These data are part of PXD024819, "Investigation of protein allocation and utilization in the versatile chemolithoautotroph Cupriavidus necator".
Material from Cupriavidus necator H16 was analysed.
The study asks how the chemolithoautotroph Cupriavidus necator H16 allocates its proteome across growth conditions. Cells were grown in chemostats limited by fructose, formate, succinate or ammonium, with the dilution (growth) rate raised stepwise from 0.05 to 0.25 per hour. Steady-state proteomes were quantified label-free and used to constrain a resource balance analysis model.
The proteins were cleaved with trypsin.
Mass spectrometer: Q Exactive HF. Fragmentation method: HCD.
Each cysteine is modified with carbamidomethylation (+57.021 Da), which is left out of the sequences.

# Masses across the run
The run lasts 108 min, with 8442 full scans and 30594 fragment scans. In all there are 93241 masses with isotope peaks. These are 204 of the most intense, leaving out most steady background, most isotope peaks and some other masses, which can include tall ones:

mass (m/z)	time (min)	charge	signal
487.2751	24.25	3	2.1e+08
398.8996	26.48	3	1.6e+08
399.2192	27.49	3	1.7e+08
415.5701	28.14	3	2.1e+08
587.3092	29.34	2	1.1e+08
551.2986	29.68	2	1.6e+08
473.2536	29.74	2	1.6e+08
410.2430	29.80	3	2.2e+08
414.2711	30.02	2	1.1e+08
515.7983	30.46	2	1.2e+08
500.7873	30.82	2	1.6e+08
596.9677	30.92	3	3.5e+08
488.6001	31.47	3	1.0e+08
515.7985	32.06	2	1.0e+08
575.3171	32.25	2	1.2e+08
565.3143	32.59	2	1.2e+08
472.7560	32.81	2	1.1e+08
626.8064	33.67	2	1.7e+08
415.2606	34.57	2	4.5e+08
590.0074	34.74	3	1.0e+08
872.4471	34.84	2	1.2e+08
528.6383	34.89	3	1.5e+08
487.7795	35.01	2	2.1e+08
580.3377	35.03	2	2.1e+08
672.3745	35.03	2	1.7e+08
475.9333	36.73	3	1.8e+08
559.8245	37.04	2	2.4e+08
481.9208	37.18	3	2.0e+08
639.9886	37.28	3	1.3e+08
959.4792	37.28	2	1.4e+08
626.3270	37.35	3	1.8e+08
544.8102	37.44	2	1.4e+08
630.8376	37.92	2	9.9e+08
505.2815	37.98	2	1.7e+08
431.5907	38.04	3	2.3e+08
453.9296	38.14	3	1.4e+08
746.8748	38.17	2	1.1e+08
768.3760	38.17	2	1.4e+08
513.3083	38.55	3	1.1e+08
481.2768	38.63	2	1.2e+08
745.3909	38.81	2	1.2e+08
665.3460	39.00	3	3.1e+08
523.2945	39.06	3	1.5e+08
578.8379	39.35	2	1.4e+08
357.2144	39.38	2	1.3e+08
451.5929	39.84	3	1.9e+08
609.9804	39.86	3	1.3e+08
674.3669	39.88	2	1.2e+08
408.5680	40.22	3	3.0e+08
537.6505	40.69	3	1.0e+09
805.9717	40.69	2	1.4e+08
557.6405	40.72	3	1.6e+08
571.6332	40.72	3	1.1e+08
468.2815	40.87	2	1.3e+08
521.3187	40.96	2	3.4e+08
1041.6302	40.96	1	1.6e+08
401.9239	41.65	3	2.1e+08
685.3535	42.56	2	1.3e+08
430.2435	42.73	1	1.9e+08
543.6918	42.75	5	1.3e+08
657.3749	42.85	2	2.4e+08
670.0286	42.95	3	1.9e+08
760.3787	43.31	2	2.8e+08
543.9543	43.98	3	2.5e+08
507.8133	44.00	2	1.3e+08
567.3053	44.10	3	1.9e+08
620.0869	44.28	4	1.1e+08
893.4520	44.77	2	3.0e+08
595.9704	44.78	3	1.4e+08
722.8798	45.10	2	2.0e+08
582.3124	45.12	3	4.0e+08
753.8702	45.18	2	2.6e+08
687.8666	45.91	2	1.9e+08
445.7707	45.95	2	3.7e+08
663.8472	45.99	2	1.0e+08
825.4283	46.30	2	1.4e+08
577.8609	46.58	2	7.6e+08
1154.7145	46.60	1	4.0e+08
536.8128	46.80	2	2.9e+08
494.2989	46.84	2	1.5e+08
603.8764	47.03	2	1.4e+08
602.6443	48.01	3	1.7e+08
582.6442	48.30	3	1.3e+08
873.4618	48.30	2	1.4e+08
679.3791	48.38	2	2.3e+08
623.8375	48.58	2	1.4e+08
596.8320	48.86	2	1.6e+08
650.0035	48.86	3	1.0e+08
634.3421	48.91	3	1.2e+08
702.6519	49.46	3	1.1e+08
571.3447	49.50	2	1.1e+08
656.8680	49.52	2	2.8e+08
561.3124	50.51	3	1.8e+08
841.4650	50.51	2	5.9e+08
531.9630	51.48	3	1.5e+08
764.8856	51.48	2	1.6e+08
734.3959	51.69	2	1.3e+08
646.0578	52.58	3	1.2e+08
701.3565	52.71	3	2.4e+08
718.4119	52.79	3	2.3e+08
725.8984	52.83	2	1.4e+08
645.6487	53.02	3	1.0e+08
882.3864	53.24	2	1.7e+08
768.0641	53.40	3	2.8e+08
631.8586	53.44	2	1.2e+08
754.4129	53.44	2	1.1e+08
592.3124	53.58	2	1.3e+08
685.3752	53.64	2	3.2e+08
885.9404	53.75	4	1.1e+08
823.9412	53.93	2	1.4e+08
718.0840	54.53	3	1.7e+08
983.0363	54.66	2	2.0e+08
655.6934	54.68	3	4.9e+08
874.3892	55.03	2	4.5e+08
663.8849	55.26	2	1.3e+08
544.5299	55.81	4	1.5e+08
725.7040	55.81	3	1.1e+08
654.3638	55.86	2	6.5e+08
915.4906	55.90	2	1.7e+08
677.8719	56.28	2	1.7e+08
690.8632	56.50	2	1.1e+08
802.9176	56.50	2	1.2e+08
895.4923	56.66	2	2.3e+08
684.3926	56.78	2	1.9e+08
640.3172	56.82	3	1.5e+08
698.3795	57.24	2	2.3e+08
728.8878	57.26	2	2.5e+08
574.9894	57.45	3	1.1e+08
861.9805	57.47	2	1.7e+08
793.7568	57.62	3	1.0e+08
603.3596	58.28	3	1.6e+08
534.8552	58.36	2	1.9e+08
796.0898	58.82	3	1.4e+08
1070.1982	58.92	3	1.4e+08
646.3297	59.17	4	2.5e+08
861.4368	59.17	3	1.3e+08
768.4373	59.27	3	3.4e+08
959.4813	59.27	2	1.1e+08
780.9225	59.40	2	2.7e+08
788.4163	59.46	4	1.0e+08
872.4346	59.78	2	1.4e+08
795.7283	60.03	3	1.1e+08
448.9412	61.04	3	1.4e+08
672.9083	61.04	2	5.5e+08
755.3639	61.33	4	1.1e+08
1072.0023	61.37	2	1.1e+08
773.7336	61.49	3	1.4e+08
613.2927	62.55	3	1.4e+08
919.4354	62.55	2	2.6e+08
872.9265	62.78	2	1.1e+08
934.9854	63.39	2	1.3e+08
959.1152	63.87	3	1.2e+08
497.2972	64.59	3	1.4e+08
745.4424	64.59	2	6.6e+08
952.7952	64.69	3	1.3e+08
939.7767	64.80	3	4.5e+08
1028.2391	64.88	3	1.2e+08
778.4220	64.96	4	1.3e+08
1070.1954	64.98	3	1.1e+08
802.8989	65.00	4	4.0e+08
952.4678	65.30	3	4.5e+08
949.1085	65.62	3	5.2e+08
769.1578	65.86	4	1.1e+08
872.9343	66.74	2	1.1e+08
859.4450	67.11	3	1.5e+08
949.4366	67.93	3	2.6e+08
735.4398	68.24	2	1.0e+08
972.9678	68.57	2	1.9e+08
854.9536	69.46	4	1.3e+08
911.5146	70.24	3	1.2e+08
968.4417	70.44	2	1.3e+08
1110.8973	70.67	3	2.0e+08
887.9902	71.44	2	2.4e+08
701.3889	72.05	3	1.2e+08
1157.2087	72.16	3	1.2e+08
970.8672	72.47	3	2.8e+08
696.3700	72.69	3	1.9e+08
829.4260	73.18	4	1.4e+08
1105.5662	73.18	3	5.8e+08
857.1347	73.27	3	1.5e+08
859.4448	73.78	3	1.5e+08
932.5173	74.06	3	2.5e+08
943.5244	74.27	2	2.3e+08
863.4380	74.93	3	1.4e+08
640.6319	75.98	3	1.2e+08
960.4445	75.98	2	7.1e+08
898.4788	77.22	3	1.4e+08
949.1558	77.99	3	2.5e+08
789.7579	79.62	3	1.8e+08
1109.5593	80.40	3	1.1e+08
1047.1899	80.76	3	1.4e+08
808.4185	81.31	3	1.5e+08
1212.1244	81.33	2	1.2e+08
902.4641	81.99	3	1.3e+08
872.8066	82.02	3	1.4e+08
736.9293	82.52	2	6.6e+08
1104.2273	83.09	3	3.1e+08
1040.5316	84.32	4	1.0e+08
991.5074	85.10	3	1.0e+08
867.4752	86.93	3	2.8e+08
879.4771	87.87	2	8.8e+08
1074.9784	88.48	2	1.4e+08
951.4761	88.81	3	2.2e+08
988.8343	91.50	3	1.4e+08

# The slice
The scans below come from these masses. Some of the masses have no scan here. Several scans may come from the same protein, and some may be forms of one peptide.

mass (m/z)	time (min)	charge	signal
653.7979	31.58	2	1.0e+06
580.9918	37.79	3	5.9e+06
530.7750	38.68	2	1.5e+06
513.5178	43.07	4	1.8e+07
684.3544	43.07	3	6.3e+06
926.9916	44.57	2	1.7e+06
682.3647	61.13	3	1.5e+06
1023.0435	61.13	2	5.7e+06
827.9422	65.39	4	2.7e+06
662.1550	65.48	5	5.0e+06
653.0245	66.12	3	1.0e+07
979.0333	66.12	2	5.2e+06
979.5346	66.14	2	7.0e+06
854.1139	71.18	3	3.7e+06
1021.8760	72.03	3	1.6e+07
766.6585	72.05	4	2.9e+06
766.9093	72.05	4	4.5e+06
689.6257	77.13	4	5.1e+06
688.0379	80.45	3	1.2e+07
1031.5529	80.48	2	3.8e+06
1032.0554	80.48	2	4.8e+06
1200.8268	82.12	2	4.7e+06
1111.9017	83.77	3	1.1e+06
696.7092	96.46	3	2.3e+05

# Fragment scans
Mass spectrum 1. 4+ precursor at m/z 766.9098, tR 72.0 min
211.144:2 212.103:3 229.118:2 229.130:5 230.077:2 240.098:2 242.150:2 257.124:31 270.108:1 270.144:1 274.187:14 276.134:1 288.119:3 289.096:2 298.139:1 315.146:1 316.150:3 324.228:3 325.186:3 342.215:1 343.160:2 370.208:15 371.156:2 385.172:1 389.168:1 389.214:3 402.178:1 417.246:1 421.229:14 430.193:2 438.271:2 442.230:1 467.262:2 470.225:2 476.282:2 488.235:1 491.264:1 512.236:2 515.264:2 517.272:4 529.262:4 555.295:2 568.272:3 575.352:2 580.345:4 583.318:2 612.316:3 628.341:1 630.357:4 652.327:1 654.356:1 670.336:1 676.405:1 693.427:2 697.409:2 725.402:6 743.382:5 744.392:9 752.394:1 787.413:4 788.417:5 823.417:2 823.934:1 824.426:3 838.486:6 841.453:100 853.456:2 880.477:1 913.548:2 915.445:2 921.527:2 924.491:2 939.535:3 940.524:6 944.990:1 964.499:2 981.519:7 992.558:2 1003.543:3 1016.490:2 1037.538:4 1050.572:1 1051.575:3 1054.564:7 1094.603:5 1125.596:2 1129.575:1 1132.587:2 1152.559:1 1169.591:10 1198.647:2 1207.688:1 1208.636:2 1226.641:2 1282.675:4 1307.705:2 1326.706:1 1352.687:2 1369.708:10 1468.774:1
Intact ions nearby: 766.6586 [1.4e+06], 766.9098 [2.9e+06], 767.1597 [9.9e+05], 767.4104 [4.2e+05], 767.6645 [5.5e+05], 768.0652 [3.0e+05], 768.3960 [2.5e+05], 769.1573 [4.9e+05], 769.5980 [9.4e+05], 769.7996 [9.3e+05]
Top hit: NAALPILCAGLLTADTVSLDNVPNLQDVR with an M+1 precursor, very strong
Fragment matches:
int LP 211.144
int PN 212.103
int LD 229.118
a3 229.130
int DN 230.077
b3-NH3 240.098
int LQ 242.150
b3 257.124
int TAD-H2O 270.108
y2 274.187
int TAD 288.119
int CAG 289.096
int DTV-H2O 298.139
int DTV 316.150
int LPI 324.228
int PNL 325.186
a4 342.215
int LDN 343.160
b4 370.208
int TADT 389.168
y3 389.214
int LCAG 402.178
y7 2+ 421.229
int SLDN 430.193
int LDNV 442.230
b5 467.262
y4 517.272
int PILCA 555.295
int PNLQD 568.272
b6 580.345
int PILCAG 612.316
y5 630.357
b7-NH3 676.405
b7 693.427
y7-NH3 824.426
y7 841.453
b8 853.456
b9 924.491
y8 940.524
b10-NH3 964.499
b10 981.519
y9-NH3 1037.538
y9 1054.564
b11 1094.603
y10-NH3 1152.559
y10 1169.591
b12 1207.688
y11 1282.675
y12-NH3 1352.687
y12 1369.708
y13 1468.774

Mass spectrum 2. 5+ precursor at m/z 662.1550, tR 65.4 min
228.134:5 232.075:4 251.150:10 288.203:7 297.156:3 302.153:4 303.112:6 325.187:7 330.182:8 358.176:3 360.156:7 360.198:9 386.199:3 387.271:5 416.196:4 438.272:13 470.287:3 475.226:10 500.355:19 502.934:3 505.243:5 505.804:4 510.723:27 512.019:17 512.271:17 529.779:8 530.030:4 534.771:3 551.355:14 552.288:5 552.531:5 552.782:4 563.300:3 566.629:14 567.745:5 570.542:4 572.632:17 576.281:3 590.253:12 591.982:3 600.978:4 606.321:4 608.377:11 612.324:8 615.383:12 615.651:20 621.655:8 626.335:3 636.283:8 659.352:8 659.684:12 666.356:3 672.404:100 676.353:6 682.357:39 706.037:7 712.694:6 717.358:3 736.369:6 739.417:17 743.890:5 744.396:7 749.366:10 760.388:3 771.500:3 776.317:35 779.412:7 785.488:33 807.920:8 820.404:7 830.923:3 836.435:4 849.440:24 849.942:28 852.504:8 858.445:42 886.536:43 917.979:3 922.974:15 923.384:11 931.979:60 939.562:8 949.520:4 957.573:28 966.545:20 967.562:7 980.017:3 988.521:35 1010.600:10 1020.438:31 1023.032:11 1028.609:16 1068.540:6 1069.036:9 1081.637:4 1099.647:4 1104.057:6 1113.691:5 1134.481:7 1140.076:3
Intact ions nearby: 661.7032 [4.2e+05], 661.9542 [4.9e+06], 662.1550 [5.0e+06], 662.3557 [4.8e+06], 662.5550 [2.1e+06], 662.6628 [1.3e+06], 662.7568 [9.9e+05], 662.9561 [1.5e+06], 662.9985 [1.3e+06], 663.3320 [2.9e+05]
Top hit: LHGASHSVIADRIEAGTFLCAAAATLGDLVLR with an M+1 precursor, very strong
Fragment matches:
int CA 232.075
b2 251.150
y2 288.203
b6 2+ 302.153
int CAA 303.112
b8-H2O 2+ 386.199
y3 387.271
int LCAA 416.196
y9-H2O 2+ 470.287
y4 500.355
y10-H2O 2+ 505.804
b17 3+ 572.632
y5 615.383
b18 3+ 621.655
b19 3+ 659.352
b19 3+ isotope 659.684
y6 672.404
b20 3+ 712.694
b21 3+ 736.369
b14 2+ 743.890
b14 2+ isotope 744.396
b15 2+ 779.412
y7 785.488
b16 2+ 807.920
b17-H2O 2+ 849.440
b17-H2O 2+ isotope 849.942
b17 2+ 858.445
y8 886.536
b18-H2O 2+ 922.974
b18 2+ 931.979
y9-H2O 939.562
y9 957.573
b19-NH3 2+ 980.017
b19 2+ 988.521
y10-H2O 1010.600
y20-NH3 2+ 1023.032
y10 1028.609
b20 2+ 1068.540
b20 2+ isotope 1069.036
y11-H2O 1081.637
y11 1099.647
b21 2+ 1104.057

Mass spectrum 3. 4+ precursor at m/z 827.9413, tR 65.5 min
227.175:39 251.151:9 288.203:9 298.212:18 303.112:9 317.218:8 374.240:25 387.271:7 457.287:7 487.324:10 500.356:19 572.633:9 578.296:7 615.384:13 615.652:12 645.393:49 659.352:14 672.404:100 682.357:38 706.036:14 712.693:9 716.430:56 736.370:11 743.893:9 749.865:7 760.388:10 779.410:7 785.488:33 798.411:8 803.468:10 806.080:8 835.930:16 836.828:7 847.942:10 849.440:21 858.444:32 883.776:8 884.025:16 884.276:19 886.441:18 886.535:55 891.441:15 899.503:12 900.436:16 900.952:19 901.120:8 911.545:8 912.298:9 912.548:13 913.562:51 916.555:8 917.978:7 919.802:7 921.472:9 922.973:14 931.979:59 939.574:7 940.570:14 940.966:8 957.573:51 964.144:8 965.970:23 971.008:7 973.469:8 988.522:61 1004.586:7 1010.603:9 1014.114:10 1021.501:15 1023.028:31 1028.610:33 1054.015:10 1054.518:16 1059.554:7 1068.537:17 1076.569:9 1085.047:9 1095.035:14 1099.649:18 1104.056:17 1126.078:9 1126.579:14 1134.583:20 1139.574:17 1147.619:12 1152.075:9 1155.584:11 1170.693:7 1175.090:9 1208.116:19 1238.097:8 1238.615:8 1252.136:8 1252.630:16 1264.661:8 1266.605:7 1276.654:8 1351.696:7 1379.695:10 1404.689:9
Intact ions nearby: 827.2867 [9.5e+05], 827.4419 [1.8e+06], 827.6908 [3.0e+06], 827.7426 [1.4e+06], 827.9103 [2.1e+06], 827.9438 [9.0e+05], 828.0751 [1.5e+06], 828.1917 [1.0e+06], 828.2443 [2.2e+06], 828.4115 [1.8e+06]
Top hit: LHGASHSVIADRIEAGTFLCAAAATLGDLVLR with an M+3 precursor, very strong
Fragment matches:
b2 251.151
y2 288.203
int CAA 303.112
y3 387.271
y4 500.356
b17 3+ 572.633
y5 615.384
b19 3+ 659.352
y6 672.404
b20 3+ 712.693
b21 3+ 736.370
b14 2+ 743.893
b15 2+ 779.410
y7 785.488
b17-H2O 2+ 849.440
b17 2+ 858.444
y8 886.535
b18-H2O 2+ 922.973
b18 2+ 931.979
y9 957.573
b19 2+ 988.522
y10-H2O 1010.603
y10 1028.610
b20 2+ 1068.537
y11 1099.649
b21 2+ 1104.056
b22 2+ 1139.574
y12 1170.693
b23 2+ 1175.090
b25-H2O 2+ 1252.136
b25-NH3 2+ 1252.630

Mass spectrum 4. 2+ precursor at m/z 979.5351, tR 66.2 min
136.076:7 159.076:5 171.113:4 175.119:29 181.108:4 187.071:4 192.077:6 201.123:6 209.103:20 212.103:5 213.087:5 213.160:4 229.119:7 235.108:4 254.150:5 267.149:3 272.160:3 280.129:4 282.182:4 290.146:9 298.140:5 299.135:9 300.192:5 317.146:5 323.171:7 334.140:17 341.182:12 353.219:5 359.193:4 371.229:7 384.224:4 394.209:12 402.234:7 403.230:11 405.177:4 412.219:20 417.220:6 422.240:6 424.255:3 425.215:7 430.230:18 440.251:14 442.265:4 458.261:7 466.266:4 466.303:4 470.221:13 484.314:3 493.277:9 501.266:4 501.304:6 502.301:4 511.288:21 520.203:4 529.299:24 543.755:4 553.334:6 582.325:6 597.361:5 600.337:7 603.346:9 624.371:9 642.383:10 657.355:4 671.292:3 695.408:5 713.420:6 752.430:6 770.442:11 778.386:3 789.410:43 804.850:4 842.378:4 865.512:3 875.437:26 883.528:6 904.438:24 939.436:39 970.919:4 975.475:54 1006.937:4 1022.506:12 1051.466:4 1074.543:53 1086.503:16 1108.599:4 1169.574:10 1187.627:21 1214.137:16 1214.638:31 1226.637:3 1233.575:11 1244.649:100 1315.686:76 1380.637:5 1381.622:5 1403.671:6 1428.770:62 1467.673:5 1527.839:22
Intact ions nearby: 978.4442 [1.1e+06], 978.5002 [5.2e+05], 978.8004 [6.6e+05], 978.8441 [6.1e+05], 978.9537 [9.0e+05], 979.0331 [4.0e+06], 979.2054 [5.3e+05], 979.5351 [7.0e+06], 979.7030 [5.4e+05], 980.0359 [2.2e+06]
Top hit: ASASLVIAGLVADGETVIDR with an M+1 precursor, very strong
Fragment matches:
b2 159.076
int GL 171.113
y1 175.119
int AD 187.071
int SL 201.123
b3-H2O 212.103
int LV 213.160
int ID 229.119
int ASL-H2O 254.150
int ASL 272.160
int SLV-H2O 282.182
y2 290.146
b4-H2O 299.135
int SLV 300.192
b4 317.146
int SASL 359.193
int ASLV 371.229
a5 402.234
y3 403.230
b5-H2O 412.219
b5 430.230
a6 501.304
y4 502.301
b6-H2O 511.288
b6 529.299
y5 603.346
b7-H2O 624.371
b7 642.383
b8-H2O 695.408
b8 713.420
b9-H2O 752.430
b9 770.442
y7 789.410
b10-H2O 865.512
b10 883.528
y8 904.438
y9 975.475
y10 1074.543
y11 1187.627
y12-H2O 1226.637
y12 1244.649
y13 1315.686
y14 1428.770
y15 1527.839

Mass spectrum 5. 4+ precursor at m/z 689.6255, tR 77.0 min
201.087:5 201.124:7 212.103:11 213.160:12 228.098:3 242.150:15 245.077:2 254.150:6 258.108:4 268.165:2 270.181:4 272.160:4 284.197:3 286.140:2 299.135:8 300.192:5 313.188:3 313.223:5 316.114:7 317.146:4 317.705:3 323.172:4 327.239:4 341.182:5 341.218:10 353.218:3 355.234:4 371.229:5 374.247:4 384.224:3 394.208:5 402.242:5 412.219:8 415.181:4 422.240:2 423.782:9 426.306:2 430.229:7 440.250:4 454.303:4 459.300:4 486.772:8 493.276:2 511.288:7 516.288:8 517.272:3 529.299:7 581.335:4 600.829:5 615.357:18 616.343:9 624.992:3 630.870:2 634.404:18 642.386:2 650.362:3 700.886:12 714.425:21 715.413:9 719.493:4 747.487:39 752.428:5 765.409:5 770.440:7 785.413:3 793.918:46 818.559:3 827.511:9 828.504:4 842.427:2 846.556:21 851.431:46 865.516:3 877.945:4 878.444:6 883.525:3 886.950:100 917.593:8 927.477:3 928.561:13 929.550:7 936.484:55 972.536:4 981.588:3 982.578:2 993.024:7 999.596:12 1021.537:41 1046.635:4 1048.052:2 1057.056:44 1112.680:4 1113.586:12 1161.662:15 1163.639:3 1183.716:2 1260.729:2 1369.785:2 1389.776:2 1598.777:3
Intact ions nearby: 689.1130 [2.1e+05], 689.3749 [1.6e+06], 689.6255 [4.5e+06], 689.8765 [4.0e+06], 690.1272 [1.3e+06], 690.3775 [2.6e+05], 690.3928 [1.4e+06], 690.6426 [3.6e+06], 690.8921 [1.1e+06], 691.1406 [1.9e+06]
Top hit: ASASLVIAGLVADGETVIDRIYHLDR with an M+1 precursor, very strong
Fragment matches:
int SL 201.124
b3-H2O 212.103
int LV 213.160
int IAG 242.150
int ASL-H2O 254.150
int GLV 270.181
int ASL 272.160
int VIA 284.197
int VAD 286.140
b4-H2O 299.135
int SLV 300.192
b4 317.146
int VIAG 341.218
int IAGL 355.234
int ASLV 371.229
b5-H2O 412.219
b5 430.229
y7 2+ 486.772
b6-H2O 511.288
b6 529.299
y9 2+ 600.829
b7 642.386
y10 2+ 650.362
y11 2+ 700.886
b9-H2O 752.428
y12 2+ 765.409
b9 770.440
y13 2+ 793.918
y14-H2O 2+ 842.427
y14 2+ 851.431
b10-H2O 865.516
y15-H2O 2+ 877.945
y15-NH3 2+ 878.444
b10 883.525
y15 2+ 886.950
y16-H2O 2+ 927.477
y16 2+ 936.484
y7 972.536
y17 2+ 993.024
y18 2+ 1021.537
y19-H2O 2+ 1048.052
y19 2+ 1057.056

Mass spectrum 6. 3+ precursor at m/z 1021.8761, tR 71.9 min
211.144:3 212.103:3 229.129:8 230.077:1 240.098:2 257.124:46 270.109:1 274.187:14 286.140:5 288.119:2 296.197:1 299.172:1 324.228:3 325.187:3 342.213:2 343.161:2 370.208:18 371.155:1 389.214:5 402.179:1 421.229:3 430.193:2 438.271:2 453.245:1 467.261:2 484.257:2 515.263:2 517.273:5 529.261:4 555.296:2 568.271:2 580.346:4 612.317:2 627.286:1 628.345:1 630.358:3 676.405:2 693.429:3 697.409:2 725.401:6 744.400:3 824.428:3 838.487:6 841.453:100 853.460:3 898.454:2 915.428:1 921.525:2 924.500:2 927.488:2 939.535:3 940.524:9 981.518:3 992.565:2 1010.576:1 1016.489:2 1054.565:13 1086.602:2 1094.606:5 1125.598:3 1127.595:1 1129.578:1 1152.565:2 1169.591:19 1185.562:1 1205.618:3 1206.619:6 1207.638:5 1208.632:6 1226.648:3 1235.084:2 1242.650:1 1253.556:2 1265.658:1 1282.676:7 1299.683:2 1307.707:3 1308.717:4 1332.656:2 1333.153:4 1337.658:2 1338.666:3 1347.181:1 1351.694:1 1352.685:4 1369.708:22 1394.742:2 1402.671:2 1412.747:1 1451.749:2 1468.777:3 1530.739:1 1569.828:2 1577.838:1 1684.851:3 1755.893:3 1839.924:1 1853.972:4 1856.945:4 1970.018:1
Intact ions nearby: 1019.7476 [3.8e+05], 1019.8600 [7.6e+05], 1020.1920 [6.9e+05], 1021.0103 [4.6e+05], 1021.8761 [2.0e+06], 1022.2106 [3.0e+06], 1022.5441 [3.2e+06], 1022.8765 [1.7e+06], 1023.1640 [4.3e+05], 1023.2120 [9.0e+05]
Top hit: NAALPILCAGLLTADTVSLDNVPNLQDVR, very strong
Fragment matches:
int LP 211.144
int PN 212.103
a3 229.129
int DN 230.077
b3-NH3 240.098
b3 257.124
int TAD-H2O 270.109
y2 274.187
int TAD 288.119
int LPI 324.228
int PNL 325.187
a4 342.213
int LDN 343.161
b4 370.208
y3 389.214
int LCAG 402.179
y7 2+ 421.229
int SLDN 430.193
int PNLQ 453.245
b5 467.261
int PILC 484.257
y4 517.273
int PILCA 555.296
int PNLQD 568.271
b6 580.346
int PILCAG 612.317
y5 630.358
b7-NH3 676.405
b7 693.429
y6 744.400
y7-NH3 824.428
y7 841.453
b8 853.460
b9 924.500
y8 940.524
b10 981.518
y9 1054.565
b11 1094.606
y10-NH3 1152.565
y10 1169.591
y23 2+ 1242.650
y11-NH3 1265.658
y11 1282.676
y12-H2O 1351.694
y12-NH3 1352.685
y12 1369.708
y13-NH3 1451.749
y13 1468.777
y14 1569.828
b16-H2O 1577.838
y15 1684.851
y16 1755.893
y17-NH3 1839.924
y17 1856.945
y18 1970.018

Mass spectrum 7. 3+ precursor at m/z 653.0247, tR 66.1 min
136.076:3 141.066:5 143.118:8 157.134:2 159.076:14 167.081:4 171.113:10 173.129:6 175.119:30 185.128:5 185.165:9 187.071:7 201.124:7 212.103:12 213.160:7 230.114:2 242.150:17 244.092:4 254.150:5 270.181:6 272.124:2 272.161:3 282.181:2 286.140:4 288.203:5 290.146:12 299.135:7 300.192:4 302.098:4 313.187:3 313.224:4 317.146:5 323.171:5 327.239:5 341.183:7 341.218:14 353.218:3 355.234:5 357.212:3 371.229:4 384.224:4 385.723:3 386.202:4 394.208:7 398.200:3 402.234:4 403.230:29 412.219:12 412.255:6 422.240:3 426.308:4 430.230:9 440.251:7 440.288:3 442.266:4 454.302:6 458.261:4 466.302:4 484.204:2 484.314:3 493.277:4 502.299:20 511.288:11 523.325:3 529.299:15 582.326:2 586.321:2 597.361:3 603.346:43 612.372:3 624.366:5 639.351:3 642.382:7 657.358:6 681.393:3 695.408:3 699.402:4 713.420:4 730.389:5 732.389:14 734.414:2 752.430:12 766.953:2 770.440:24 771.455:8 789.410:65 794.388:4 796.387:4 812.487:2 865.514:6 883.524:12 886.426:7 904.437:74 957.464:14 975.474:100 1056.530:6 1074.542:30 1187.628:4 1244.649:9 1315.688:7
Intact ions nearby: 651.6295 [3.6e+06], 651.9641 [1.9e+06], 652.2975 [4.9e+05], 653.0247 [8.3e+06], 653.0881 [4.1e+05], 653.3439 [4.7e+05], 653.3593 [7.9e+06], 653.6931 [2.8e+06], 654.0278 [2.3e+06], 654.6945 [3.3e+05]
Top hit: ASASLVIAGLVADGETVIDR, very strong
Fragment matches:
b2-H2O 141.066
int GL-CO 143.118
int IA-CO 157.134
b2 159.076
int GL 171.113
int SL-CO 173.129
y1 175.119
int IA 185.128
int LV-CO 185.165
int AD 187.071
int SL 201.124
b3-H2O 212.103
int LV 213.160
b3 230.114
int IAG 242.150
int ADG 244.092
int ASL-H2O 254.150
int GLV 270.181
int ASL 272.161
int SLV-H2O 282.181
int VAD 286.140
y2 290.146
b4-H2O 299.135
int SLV 300.192
int DGE 302.098
b4 317.146
int VIAG 341.218
int IAGL 355.234
int ASLV 371.229
y3-NH3 386.202
a5 402.234
y3 403.230
b5-H2O 412.219
b5 430.230
y4 502.299
b6-H2O 511.288
b6 529.299
y5-NH3 586.321
y5 603.346
b7-H2O 624.366
b7 642.382
b8-H2O 695.408
b8 713.420
y6 732.389
b9-H2O 752.430
b9 770.440
y7 789.410
b10-H2O 865.514
b10 883.524
y8-H2O 886.426
y8 904.437
y9-H2O 957.464
y9 975.474
y10-H2O 1056.530
y10 1074.542
y11 1187.628
y12 1244.649
y13 1315.688

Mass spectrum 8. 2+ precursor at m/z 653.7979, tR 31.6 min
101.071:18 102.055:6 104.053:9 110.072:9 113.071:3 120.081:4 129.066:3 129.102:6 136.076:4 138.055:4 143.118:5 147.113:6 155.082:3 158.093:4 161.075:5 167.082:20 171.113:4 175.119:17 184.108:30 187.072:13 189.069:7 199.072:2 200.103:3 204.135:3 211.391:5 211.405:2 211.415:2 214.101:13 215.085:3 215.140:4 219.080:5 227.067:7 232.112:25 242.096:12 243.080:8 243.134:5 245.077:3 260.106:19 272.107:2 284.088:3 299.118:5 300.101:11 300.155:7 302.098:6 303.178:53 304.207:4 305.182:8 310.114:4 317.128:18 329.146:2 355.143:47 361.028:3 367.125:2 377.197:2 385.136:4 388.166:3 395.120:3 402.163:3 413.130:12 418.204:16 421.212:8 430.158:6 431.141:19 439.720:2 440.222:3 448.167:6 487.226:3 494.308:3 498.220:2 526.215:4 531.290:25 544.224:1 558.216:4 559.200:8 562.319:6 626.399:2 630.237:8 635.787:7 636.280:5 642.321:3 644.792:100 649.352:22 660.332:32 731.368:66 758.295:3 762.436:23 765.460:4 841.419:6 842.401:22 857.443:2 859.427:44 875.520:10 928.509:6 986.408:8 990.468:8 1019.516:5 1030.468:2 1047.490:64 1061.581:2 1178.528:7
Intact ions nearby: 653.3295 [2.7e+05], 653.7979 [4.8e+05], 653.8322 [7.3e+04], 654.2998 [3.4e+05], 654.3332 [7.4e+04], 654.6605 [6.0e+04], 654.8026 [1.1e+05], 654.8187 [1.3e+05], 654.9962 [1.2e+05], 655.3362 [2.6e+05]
Top hit: QMGMQAELDGAR, very strong
Fragment matches:
a1 101.071
imm(E) 102.055
imm(M) 104.053
int GA 129.066
y1-NH3 158.093
int MG-CO 161.075
y1 175.119
int MG 189.069
int QA 200.103
int EL-CO 215.140
a2 232.112
b2-H2O 242.096
b2-NH3 243.080
int EL 243.134
b2 260.106
b3-H2O 299.118
b3-NH3 300.101
y3 303.178
b3 317.128
int QAE 329.146
int GMQA 388.166
y4 418.204
y8-H2O 2+ 421.212
b4-H2O 430.158
b4-NH3 431.141
b4 448.167
y9-NH3 2+ 487.226
y5 531.290
b5-H2O 558.216
b5-NH3 559.200
b6-NH3 630.237
y6-H2O 642.321
prec-H2O 2+ 644.792
y6 660.332
y7 731.368
b7-H2O 758.295
y8-H2O 841.419
y8-NH3 842.401
y8 859.427
b9-H2O 986.408
y9 990.468
y10-NH3 1030.468
y10 1047.490
y11 1178.528

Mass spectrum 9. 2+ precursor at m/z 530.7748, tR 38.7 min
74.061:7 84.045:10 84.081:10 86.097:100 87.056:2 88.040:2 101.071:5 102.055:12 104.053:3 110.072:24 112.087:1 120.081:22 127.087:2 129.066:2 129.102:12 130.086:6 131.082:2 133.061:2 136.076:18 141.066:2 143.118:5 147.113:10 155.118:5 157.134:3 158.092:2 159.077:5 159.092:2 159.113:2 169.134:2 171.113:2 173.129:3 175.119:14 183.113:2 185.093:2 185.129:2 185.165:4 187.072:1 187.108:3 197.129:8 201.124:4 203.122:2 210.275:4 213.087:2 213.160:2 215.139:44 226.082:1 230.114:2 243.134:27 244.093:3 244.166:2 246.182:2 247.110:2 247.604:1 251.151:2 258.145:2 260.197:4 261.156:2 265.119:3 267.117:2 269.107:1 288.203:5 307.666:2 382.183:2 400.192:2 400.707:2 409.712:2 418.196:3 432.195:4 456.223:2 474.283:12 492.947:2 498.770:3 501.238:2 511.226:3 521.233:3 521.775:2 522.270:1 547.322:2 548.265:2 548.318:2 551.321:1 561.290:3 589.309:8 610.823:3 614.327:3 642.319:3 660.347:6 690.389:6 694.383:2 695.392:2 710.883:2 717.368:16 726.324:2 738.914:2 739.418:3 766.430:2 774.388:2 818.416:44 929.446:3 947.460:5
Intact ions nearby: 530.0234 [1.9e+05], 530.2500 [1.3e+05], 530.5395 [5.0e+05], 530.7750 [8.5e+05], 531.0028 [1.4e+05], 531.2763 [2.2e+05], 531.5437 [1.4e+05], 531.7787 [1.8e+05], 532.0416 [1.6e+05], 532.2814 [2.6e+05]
Top hit: LETGADWIR, very strong
Fragment matches:
imm(T) 74.061
imm(E-H2O) 84.045
imm(L/I) 86.097
imm(D) 88.040
int GA-CO 101.071
imm(E) 102.055
imm(R-NH3) 112.087
int GA 129.066
int TG-CO 131.082
int TG-H2O 141.066
y1-NH3 158.092
int TG 159.077
imm(W) 159.092
y1 175.119
int AD 187.072
a2 215.139
int TGA 230.114
b2 243.134
int GAD 244.093
y2 288.203
y7-H2O 2+ 400.707
y7 2+ 409.712
y3 474.283
prec-H2O 2+ 521.775
y4 589.309
y5 660.347
y6 717.368
y7 818.416
y8-H2O 929.446
y8 947.460

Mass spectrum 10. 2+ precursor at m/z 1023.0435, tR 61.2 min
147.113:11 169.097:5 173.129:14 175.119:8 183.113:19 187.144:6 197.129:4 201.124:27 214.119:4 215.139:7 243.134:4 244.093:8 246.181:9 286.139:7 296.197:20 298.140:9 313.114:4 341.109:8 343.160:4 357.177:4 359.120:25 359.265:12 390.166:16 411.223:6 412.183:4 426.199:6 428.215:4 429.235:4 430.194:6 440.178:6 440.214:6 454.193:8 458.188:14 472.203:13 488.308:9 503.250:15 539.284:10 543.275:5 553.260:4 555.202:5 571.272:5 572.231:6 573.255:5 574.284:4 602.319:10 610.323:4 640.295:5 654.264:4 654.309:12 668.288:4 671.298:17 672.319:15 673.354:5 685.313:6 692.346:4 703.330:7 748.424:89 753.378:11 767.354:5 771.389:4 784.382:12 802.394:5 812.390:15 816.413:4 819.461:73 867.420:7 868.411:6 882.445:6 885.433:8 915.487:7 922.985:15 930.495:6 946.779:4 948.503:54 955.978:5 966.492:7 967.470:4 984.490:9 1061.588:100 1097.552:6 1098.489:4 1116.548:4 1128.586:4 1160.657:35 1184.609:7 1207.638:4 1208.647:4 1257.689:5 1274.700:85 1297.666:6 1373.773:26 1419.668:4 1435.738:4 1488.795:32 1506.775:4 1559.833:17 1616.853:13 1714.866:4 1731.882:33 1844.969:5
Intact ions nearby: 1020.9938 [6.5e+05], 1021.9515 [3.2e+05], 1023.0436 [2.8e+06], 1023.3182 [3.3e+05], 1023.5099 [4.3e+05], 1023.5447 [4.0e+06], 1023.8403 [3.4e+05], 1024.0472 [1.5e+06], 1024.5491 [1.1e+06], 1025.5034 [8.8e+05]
Top hit: VTLN(+0.98)GADVNVLEAPYELVK, very strong
Fragment matches:
y1 147.113
int AP 169.097
a2 173.129
b2-H2O 183.113
int TL-CO 187.144
int TL-H2O 197.129
b2 201.124
int VN 214.119
int TL 215.139
int LE 243.134
int N(+0.98)GA 244.093
y2 246.181
int LN(+0.98)G 286.139
b3-H2O 296.197
int EAP 298.140
int GADV 343.160
int LN(+0.98)GA 357.177
int N(+0.98)GAD 359.120
y3 359.265
int PYE 390.166
b4-H2O 411.223
int DVNV 428.215
b4 429.235
y4 488.308
int PYEL 503.250
b6-H2O 539.284
int PYELV 602.319
b7-H2O 654.309
b7 672.319
y6 748.424
b8-H2O 753.378
b8 771.389
y7 819.461
b9-H2O 867.420
b9-NH3 868.411
b9 885.433
y17 2+ 922.985
y8-H2O 930.495
y8 948.503
b10-H2O 966.492
b10-NH3 967.470
y9 1061.588
y10 1160.657
y11 1274.700
b13 1297.666
y12 1373.773
y13 1488.795
y14 1559.833
y15 1616.853
y16-NH3 1714.866
y16 1731.882
y17 1844.969

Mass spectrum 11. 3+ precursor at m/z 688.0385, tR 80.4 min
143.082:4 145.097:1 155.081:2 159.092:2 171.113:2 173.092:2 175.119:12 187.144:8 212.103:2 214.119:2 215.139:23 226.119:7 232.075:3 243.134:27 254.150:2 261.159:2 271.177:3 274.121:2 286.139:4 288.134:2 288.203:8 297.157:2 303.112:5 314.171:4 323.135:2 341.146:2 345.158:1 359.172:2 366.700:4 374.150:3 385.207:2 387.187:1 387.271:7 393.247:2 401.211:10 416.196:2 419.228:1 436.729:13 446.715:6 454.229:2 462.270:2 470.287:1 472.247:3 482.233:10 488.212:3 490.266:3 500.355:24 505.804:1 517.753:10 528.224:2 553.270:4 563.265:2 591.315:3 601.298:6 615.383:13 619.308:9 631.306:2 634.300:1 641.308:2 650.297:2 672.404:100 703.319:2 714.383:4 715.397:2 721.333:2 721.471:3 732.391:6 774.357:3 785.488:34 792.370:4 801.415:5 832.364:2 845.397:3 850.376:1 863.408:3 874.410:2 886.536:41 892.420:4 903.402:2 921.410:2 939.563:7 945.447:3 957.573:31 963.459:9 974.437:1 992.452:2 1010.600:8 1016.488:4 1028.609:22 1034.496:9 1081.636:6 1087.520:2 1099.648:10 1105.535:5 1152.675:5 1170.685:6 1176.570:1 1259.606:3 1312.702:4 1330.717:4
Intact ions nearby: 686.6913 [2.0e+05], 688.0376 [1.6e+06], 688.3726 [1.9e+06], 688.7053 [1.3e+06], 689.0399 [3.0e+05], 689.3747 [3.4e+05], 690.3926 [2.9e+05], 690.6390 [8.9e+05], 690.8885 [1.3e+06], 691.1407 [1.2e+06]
Top hit: IEAGTFLCAAAATLGDLVLR, very strong
Fragment matches:
int AA 143.082
int AT-CO 145.097
int AT-H2O 155.081
int LG 171.113
int AT 173.092
y1 175.119
int AAA 214.119
a2 215.139
int CA 232.075
b2 243.134
int FL 261.159
y2-NH3 271.177
int LC 274.121
int LGD 286.139
y2 288.203
int CAA 303.112
b3 314.171
int LCA 345.158
int CAAA 374.150
int GDLV 385.207
int TLGD 387.187
y3 387.271
y7 2+ 393.247
int LCAA 416.196
int GTFL 419.228
b5-H2O 454.229
y9-H2O 2+ 470.287
y4 500.355
y10-H2O 2+ 505.804
a6 591.315
b6-H2O 601.298
y5 615.383
b6 619.308
y6 672.404
b7-H2O 714.383
b7 732.391
y7 785.488
b8-H2O 874.410
y8 886.536
b8 892.420
y9-H2O 939.563
b9-H2O 945.447
y9 957.573
b9 963.459
y10-H2O 1010.600
b10-H2O 1016.488
y10 1028.609
b10 1034.496
y11-H2O 1081.636
b11-H2O 1087.520
y11 1099.648
b11 1105.535
y12-H2O 1152.675
y12 1170.685
b12 1176.570
b13-H2O 1259.606
y13-H2O 1312.702
y13 1330.717

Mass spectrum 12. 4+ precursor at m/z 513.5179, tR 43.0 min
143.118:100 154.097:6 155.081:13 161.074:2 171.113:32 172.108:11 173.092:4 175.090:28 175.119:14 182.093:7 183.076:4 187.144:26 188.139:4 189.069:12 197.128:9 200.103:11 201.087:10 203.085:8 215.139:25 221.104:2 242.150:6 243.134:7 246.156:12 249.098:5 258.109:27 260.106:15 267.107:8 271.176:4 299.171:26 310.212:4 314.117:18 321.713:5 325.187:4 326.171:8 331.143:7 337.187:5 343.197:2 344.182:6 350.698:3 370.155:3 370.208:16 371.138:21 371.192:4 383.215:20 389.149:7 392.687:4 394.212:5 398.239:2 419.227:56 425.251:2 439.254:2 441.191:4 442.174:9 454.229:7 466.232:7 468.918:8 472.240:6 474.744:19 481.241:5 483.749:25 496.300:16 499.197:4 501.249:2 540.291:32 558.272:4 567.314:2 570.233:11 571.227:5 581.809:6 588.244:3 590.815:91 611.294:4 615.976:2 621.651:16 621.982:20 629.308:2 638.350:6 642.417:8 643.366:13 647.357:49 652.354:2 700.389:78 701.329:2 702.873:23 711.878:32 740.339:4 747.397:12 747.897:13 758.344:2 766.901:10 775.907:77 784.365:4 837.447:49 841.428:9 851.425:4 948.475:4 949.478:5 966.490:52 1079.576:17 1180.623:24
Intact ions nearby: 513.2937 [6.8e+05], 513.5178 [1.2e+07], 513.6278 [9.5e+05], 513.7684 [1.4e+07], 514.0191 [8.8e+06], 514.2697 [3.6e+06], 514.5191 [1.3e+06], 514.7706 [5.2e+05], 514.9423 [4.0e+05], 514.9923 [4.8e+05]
Top hit: GLQAMGAEITIEHGFIHAR, very strong
Fragment matches:
a2 143.118
int MG-CO 161.074
b2 171.113
int QA-CO 172.108
int AE-CO 173.092
int AM-CO 175.090
y1 175.119
int AE-H2O 183.076
int IT-CO 187.144
int MG 189.069
int IT-H2O 197.128
int QA 200.103
int AE 201.087
int AM 203.085
int IT 215.139
int LQ 242.150
int EI 243.134
y2 246.156
int EH-H2O 249.098
int GAE 258.109
int AMG 260.106
int EH 267.107
a3 271.176
b3 299.171
int EIT-H2O 326.171
int QAM 331.143
int EIT 344.182
y6 2+ 350.698
b4 370.208
int GAEI 371.192
y3 383.215
int MGAE 389.149
y10 3+ 394.212
y7 2+ 419.227
y8-H2O 2+ 474.744
int TIEH 481.241
y8 2+ 483.749
y4 496.300
b5 501.249
y9 2+ 540.291
b6 558.272
y10-H2O 2+ 581.809
y10 2+ 590.815
b7-H2O 611.294
b7 629.308
y11-H2O 2+ 638.350
y5 643.366
y11 2+ 647.357
y6 700.389
y12-H2O 2+ 702.873
y12 2+ 711.878
b8-H2O 740.339
y13 2+ 747.397
y13 2+ isotope 747.897
b8 758.344
y14-H2O 2+ 766.901
y14 2+ 775.907
y7 837.447
y15 2+ 841.428
y8-H2O 948.475
y8 966.490
y9 1079.576
y10 1180.623

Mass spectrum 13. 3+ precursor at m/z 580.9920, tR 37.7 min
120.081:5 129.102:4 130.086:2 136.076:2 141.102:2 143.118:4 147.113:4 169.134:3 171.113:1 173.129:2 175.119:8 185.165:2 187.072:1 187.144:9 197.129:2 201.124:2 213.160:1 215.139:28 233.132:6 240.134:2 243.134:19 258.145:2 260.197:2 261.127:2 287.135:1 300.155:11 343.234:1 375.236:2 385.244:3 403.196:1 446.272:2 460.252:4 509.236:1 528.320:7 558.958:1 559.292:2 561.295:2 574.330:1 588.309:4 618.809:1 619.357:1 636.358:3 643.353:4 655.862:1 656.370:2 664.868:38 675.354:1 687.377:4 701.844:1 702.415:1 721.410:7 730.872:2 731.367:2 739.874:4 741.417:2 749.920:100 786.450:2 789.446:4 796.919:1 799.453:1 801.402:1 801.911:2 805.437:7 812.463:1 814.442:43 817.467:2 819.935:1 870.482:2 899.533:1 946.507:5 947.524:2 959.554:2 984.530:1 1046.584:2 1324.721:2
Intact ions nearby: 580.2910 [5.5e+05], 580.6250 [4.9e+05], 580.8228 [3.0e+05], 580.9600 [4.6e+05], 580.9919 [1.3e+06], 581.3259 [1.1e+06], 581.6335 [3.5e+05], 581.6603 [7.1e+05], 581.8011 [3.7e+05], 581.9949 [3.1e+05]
Top hit: IEGIGTDRLVVQGVER, very strong
Fragment matches:
int GI-CO 143.118
int GI 171.113
y1 175.119
int LV-CO 185.165
int EG 187.072
int LV 213.160
a2 215.139
b2 243.134
y2-NH3 287.135
b3 300.155
y4 460.252
y9 2+ 528.320
y5 588.309
y11 2+ 636.358
y12-H2O 2+ 655.862
y12-H2O 2+ isotope 656.370
y12 2+ 664.868
y6 687.377
y13 2+ 721.410
y14 2+ 749.920
y7 786.450
y15-H2O 2+ 805.437
y15 2+ 814.442
y8 899.533

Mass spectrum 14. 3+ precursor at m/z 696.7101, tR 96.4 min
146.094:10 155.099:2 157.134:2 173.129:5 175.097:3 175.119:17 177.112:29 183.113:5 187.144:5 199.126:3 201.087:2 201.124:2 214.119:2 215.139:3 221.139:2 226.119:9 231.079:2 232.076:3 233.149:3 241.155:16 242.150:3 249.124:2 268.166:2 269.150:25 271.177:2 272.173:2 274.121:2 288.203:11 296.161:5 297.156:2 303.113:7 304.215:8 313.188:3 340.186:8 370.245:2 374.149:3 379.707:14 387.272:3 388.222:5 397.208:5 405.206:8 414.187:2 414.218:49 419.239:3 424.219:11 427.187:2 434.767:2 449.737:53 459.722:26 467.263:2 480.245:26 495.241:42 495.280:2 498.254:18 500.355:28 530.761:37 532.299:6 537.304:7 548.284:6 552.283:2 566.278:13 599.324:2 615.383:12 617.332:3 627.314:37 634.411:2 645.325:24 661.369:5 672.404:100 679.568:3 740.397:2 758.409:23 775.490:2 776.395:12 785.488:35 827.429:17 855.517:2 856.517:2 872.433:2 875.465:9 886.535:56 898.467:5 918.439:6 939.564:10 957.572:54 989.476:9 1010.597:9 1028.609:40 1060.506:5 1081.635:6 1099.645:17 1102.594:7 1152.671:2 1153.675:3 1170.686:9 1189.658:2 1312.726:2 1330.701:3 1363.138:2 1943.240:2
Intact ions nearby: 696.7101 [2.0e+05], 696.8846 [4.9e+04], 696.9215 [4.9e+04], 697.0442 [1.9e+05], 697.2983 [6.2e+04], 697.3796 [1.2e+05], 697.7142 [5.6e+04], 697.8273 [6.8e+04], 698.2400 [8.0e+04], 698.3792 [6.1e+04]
Compared with scan 11, this peptide measures about 26.01 Da heavier. The peaks in common include scan 11's y5, y6, y7, y8, y9, y10, y11 and y12. Shifted by that mass: scan 11's b2 to 269.150, b3 to 340.186, b6 to 645.325, b7 to 758.409, b8 to 918.439.
Top hit: (+26.02)-IEAGTFLCAAAATLGDLVLR, moderate
Fragment matches:
y1 175.119
int TL-CO 187.144
int EA 201.087
int AAA 214.119
int TL 215.139
int CA 232.076
a2 241.155
int TF 249.124
b2 269.150
y2-NH3 271.177
int LC 274.121
y2 288.203
int CAA 303.113
b3 340.186
y3-NH3 370.245
int CAAA 374.149
y3 387.272
b4 397.208
y8-H2O 2+ 434.767
b5-H2O 480.245
b5 498.254
y4 500.355
y5 615.383
a6 617.332
b6-H2O 627.314
b6 645.325
y6 672.404
b7-H2O 740.397
b7 758.409
y7 785.488
y8 886.535
b8 918.439
y9-H2O 939.564
y9 957.572
b9 989.476
y10-H2O 1010.597
y10 1028.609
b10 1060.506
y11-H2O 1081.635
y11 1099.645
y12-H2O 1152.671
y12-H2O isotope 1153.675
y12 1170.686

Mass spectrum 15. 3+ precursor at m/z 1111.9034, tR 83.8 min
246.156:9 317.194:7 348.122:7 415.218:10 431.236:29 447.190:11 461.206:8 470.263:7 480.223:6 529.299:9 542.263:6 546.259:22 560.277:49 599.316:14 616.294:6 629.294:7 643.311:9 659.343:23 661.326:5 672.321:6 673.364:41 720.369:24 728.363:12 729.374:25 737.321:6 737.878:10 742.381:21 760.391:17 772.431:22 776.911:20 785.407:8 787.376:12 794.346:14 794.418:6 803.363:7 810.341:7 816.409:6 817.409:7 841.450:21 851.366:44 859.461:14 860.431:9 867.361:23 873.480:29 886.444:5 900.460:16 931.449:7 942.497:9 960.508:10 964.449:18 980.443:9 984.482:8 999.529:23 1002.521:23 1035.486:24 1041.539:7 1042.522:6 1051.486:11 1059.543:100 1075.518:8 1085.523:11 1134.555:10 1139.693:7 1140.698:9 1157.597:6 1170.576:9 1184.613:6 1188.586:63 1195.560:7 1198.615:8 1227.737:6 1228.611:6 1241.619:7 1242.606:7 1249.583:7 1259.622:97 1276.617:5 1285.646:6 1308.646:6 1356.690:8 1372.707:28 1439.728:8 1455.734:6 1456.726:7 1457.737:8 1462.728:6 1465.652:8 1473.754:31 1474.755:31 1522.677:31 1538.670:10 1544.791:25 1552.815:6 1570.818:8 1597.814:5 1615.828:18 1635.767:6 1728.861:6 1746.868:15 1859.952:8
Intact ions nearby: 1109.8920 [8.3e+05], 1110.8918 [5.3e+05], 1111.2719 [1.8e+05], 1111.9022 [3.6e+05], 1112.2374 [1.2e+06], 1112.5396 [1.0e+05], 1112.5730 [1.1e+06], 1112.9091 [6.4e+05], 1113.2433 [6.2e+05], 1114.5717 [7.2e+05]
Top hit: VVTDMITVTGTENLLMAATLAEGETVLENAAR, very strong
Fragment matches:
y2 246.156
y3 317.194
int TDM 348.122
b4 415.218
y4 431.236
int VTDM 447.190
int TDMI 461.206
int ENLL 470.263
y5-H2O 542.263
b5 546.259
y5 560.277
b6 659.343
y6 673.364
b7-H2O 742.381
b7 760.391
y7 772.431
b8-H2O 841.450
b8 859.461
y8 873.480
b9-H2O 942.497
b9 960.508
y9 1002.521
y10-H2O 1041.539
y10-NH3 1042.522
y10 1059.543
y11-H2O 1170.576
y11 1188.586
y12-H2O 1241.619
y12-NH3 1242.606
y12 1259.622
y13 1372.707
y14-H2O 1455.734
b14-H2O 1456.726
b14-H2O isotope 1457.737
y14 1473.754
b14 1474.755
y15 1544.791
y16-H2O 1597.814
y16 1615.828
y17-H2O 1728.861
y17 1746.868
y18 1859.952

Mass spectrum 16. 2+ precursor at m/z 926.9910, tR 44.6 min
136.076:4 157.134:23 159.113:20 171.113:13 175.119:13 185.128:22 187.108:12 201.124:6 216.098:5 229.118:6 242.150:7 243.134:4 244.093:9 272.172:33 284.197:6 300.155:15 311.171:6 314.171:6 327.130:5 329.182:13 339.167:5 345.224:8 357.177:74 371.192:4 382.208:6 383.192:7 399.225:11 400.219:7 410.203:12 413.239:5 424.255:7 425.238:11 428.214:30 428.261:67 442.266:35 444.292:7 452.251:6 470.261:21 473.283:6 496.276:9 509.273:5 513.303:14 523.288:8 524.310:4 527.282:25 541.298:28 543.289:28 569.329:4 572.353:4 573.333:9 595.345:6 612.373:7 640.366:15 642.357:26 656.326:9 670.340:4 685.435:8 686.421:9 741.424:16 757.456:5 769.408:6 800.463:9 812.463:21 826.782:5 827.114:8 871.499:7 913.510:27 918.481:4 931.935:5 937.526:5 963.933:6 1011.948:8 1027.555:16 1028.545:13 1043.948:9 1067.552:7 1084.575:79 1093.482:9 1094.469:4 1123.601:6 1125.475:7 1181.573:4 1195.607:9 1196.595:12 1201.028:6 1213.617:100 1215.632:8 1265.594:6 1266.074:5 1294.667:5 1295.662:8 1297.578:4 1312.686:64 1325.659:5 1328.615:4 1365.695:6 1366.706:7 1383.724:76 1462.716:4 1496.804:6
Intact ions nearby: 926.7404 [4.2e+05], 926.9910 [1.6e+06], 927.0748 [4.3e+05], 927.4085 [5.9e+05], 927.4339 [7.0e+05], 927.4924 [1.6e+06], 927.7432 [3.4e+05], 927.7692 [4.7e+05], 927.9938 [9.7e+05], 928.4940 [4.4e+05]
Top hit: LGADIAVEGNTAVVN(+0.98)GVPR, very strong
Fragment matches:
int IA-CO 157.134
b2 171.113
y1 175.119
int IA 185.128
int DI-CO 201.124
int NT 216.098
int DI 229.118
b3 242.150
int GAD 244.093
y2 272.172
int IAV 284.197
int ADI 300.155
int VVN(+0.98) 314.171
a4 329.182
b4-H2O 339.167
b4 357.177
int ADIA 371.192
int DIAV 399.225
int IAVE 413.239
y4 428.261
a5 442.266
b5-H2O 452.251
b5 470.261
a6 513.303
b6-H2O 523.288
b6 541.298
y5 543.289
a7 612.373
b7 640.366
y6 642.357
y7 741.424
b8 769.408
y8 812.463
y9 913.510
prec-NH3 2+ 918.481
y10 1027.555
y11-NH3 1067.552
y11 1084.575
y12-H2O 1195.607
y12-NH3 1196.595
y12 1213.617
y13-H2O 1294.667
y13-NH3 1295.662
y13 1312.686
y14-NH3 1366.706
y14 1383.724
y15 1496.804

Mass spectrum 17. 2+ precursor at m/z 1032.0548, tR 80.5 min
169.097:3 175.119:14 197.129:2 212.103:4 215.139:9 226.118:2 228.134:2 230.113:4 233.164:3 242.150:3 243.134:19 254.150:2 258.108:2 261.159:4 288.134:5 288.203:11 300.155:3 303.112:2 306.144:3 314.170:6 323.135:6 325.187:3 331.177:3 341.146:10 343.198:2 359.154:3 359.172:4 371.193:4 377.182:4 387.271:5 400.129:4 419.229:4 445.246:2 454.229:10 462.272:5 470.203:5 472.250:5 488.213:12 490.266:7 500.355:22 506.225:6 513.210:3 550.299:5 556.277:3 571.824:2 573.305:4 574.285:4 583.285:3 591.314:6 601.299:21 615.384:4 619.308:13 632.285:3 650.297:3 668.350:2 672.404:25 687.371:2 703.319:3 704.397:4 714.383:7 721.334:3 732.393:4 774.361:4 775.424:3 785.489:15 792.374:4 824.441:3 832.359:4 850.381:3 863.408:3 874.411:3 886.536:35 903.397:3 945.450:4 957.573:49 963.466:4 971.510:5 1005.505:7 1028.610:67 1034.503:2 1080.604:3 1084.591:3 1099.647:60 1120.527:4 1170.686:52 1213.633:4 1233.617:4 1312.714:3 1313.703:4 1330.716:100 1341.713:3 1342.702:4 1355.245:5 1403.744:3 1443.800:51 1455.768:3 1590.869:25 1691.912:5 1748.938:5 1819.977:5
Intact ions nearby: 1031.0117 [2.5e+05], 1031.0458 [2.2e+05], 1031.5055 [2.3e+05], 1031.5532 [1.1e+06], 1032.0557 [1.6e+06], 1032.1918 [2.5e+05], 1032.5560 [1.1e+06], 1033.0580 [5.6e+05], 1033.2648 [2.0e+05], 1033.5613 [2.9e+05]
Top hit: IEAGTFLCAAAATLGDLVLR with an M+1 precursor, very strong
Fragment matches:
y1 175.119
int AGT-H2O 212.103
a2 215.139
int AGT 230.113
int FL-CO 233.164
b2 243.134
int EAG 258.108
int FL 261.159
int GTF-H2O 288.134
y2 288.203
int CAA 303.112
int GTF 306.144
b3 314.170
a4 343.198
int EAGT 359.154
b4 371.193
int AGTF 377.182
y3 387.271
int GTFL 419.229
b5-H2O 454.229
y4 500.355
a6 591.314
b6-H2O 601.299
y5 615.384
b6 619.308
y6 672.404
a7 704.397
b7-H2O 714.383
b7 732.393
y7 785.489
b8-H2O 874.411
y8 886.536
b9-H2O 945.450
y9 957.573
b9 963.466
y10 1028.610
b10 1034.503
y11 1099.647
y12 1170.686
y13-H2O 1312.714
y13 1330.716
y14 1443.800
y15 1590.869
y16 1691.912
y17 1748.938
y18 1819.977

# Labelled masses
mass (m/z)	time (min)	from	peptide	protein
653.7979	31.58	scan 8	QMGMQAELDGAR	murA
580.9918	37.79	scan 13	IEGIGTDRLVVQGVER	murA
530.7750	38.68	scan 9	LETGADWIR	murA
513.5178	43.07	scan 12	GLQAMGAEITIEHGFIHAR	murA
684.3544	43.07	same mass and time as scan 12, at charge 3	GLQAMGAEITIEHGFIHAR	murA
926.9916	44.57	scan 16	LGADIAVEGNTAVVN(+0.98)GVPR	murA
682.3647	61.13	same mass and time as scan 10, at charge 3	VTLN(+0.98)GADVNVLEAPYELVK	murA
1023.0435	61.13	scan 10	VTLN(+0.98)GADVNVLEAPYELVK	murA
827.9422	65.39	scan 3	LHGASHSVIADRIEAGTFLCAAAATLGDLVLR with an M+3 precursor	murA
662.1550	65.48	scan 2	LHGASHSVIADRIEAGTFLCAAAATLGDLVLR with an M+1 precursor	murA
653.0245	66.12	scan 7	ASASLVIAGLVADGETVIDR	murA
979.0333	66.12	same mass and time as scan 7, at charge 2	ASASLVIAGLVADGETVIDR	murA
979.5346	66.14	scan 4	ASASLVIAGLVADGETVIDR with an M+1 precursor	murA
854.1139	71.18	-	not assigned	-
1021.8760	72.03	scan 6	NAALPILCAGLLTADTVSLDNVPNLQDVR	murA
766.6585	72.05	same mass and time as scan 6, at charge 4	NAALPILCAGLLTADTVSLDNVPNLQDVR	murA
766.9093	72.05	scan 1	NAALPILCAGLLTADTVSLDNVPNLQDVR with an M+1 precursor	murA
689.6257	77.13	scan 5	ASASLVIAGLVADGETVIDRIYHLDR with an M+1 precursor	murA
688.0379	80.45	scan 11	IEAGTFLCAAAATLGDLVLR	murA
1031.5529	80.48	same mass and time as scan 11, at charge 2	IEAGTFLCAAAATLGDLVLR	murA
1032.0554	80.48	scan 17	IEAGTFLCAAAATLGDLVLR with an M+1 precursor	murA
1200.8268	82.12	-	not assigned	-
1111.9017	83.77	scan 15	VVTDMITVTGTENLLMAATLAEGETVLENAAR	murA
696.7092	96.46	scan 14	(+26.02)-IEAGTFLCAAAATLGDLVLR (uncertain)	murA, if the peptide is right

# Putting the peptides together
- Scans 1, 2, 3, 4, 5, 6, 7, 8, 9, 10, 11, 12, 13, 15, 16 and 17: 12 peptides of UDP-N-acetylglucosamine 1-carboxyvinyltransferase (murA, Q0K685). These scans cover residues 23-51, 59-89, 129-147, 156-187, 205-252, 273-281, 340-358 and 371-396 of its 416 residues. Scan 14 may belong here too.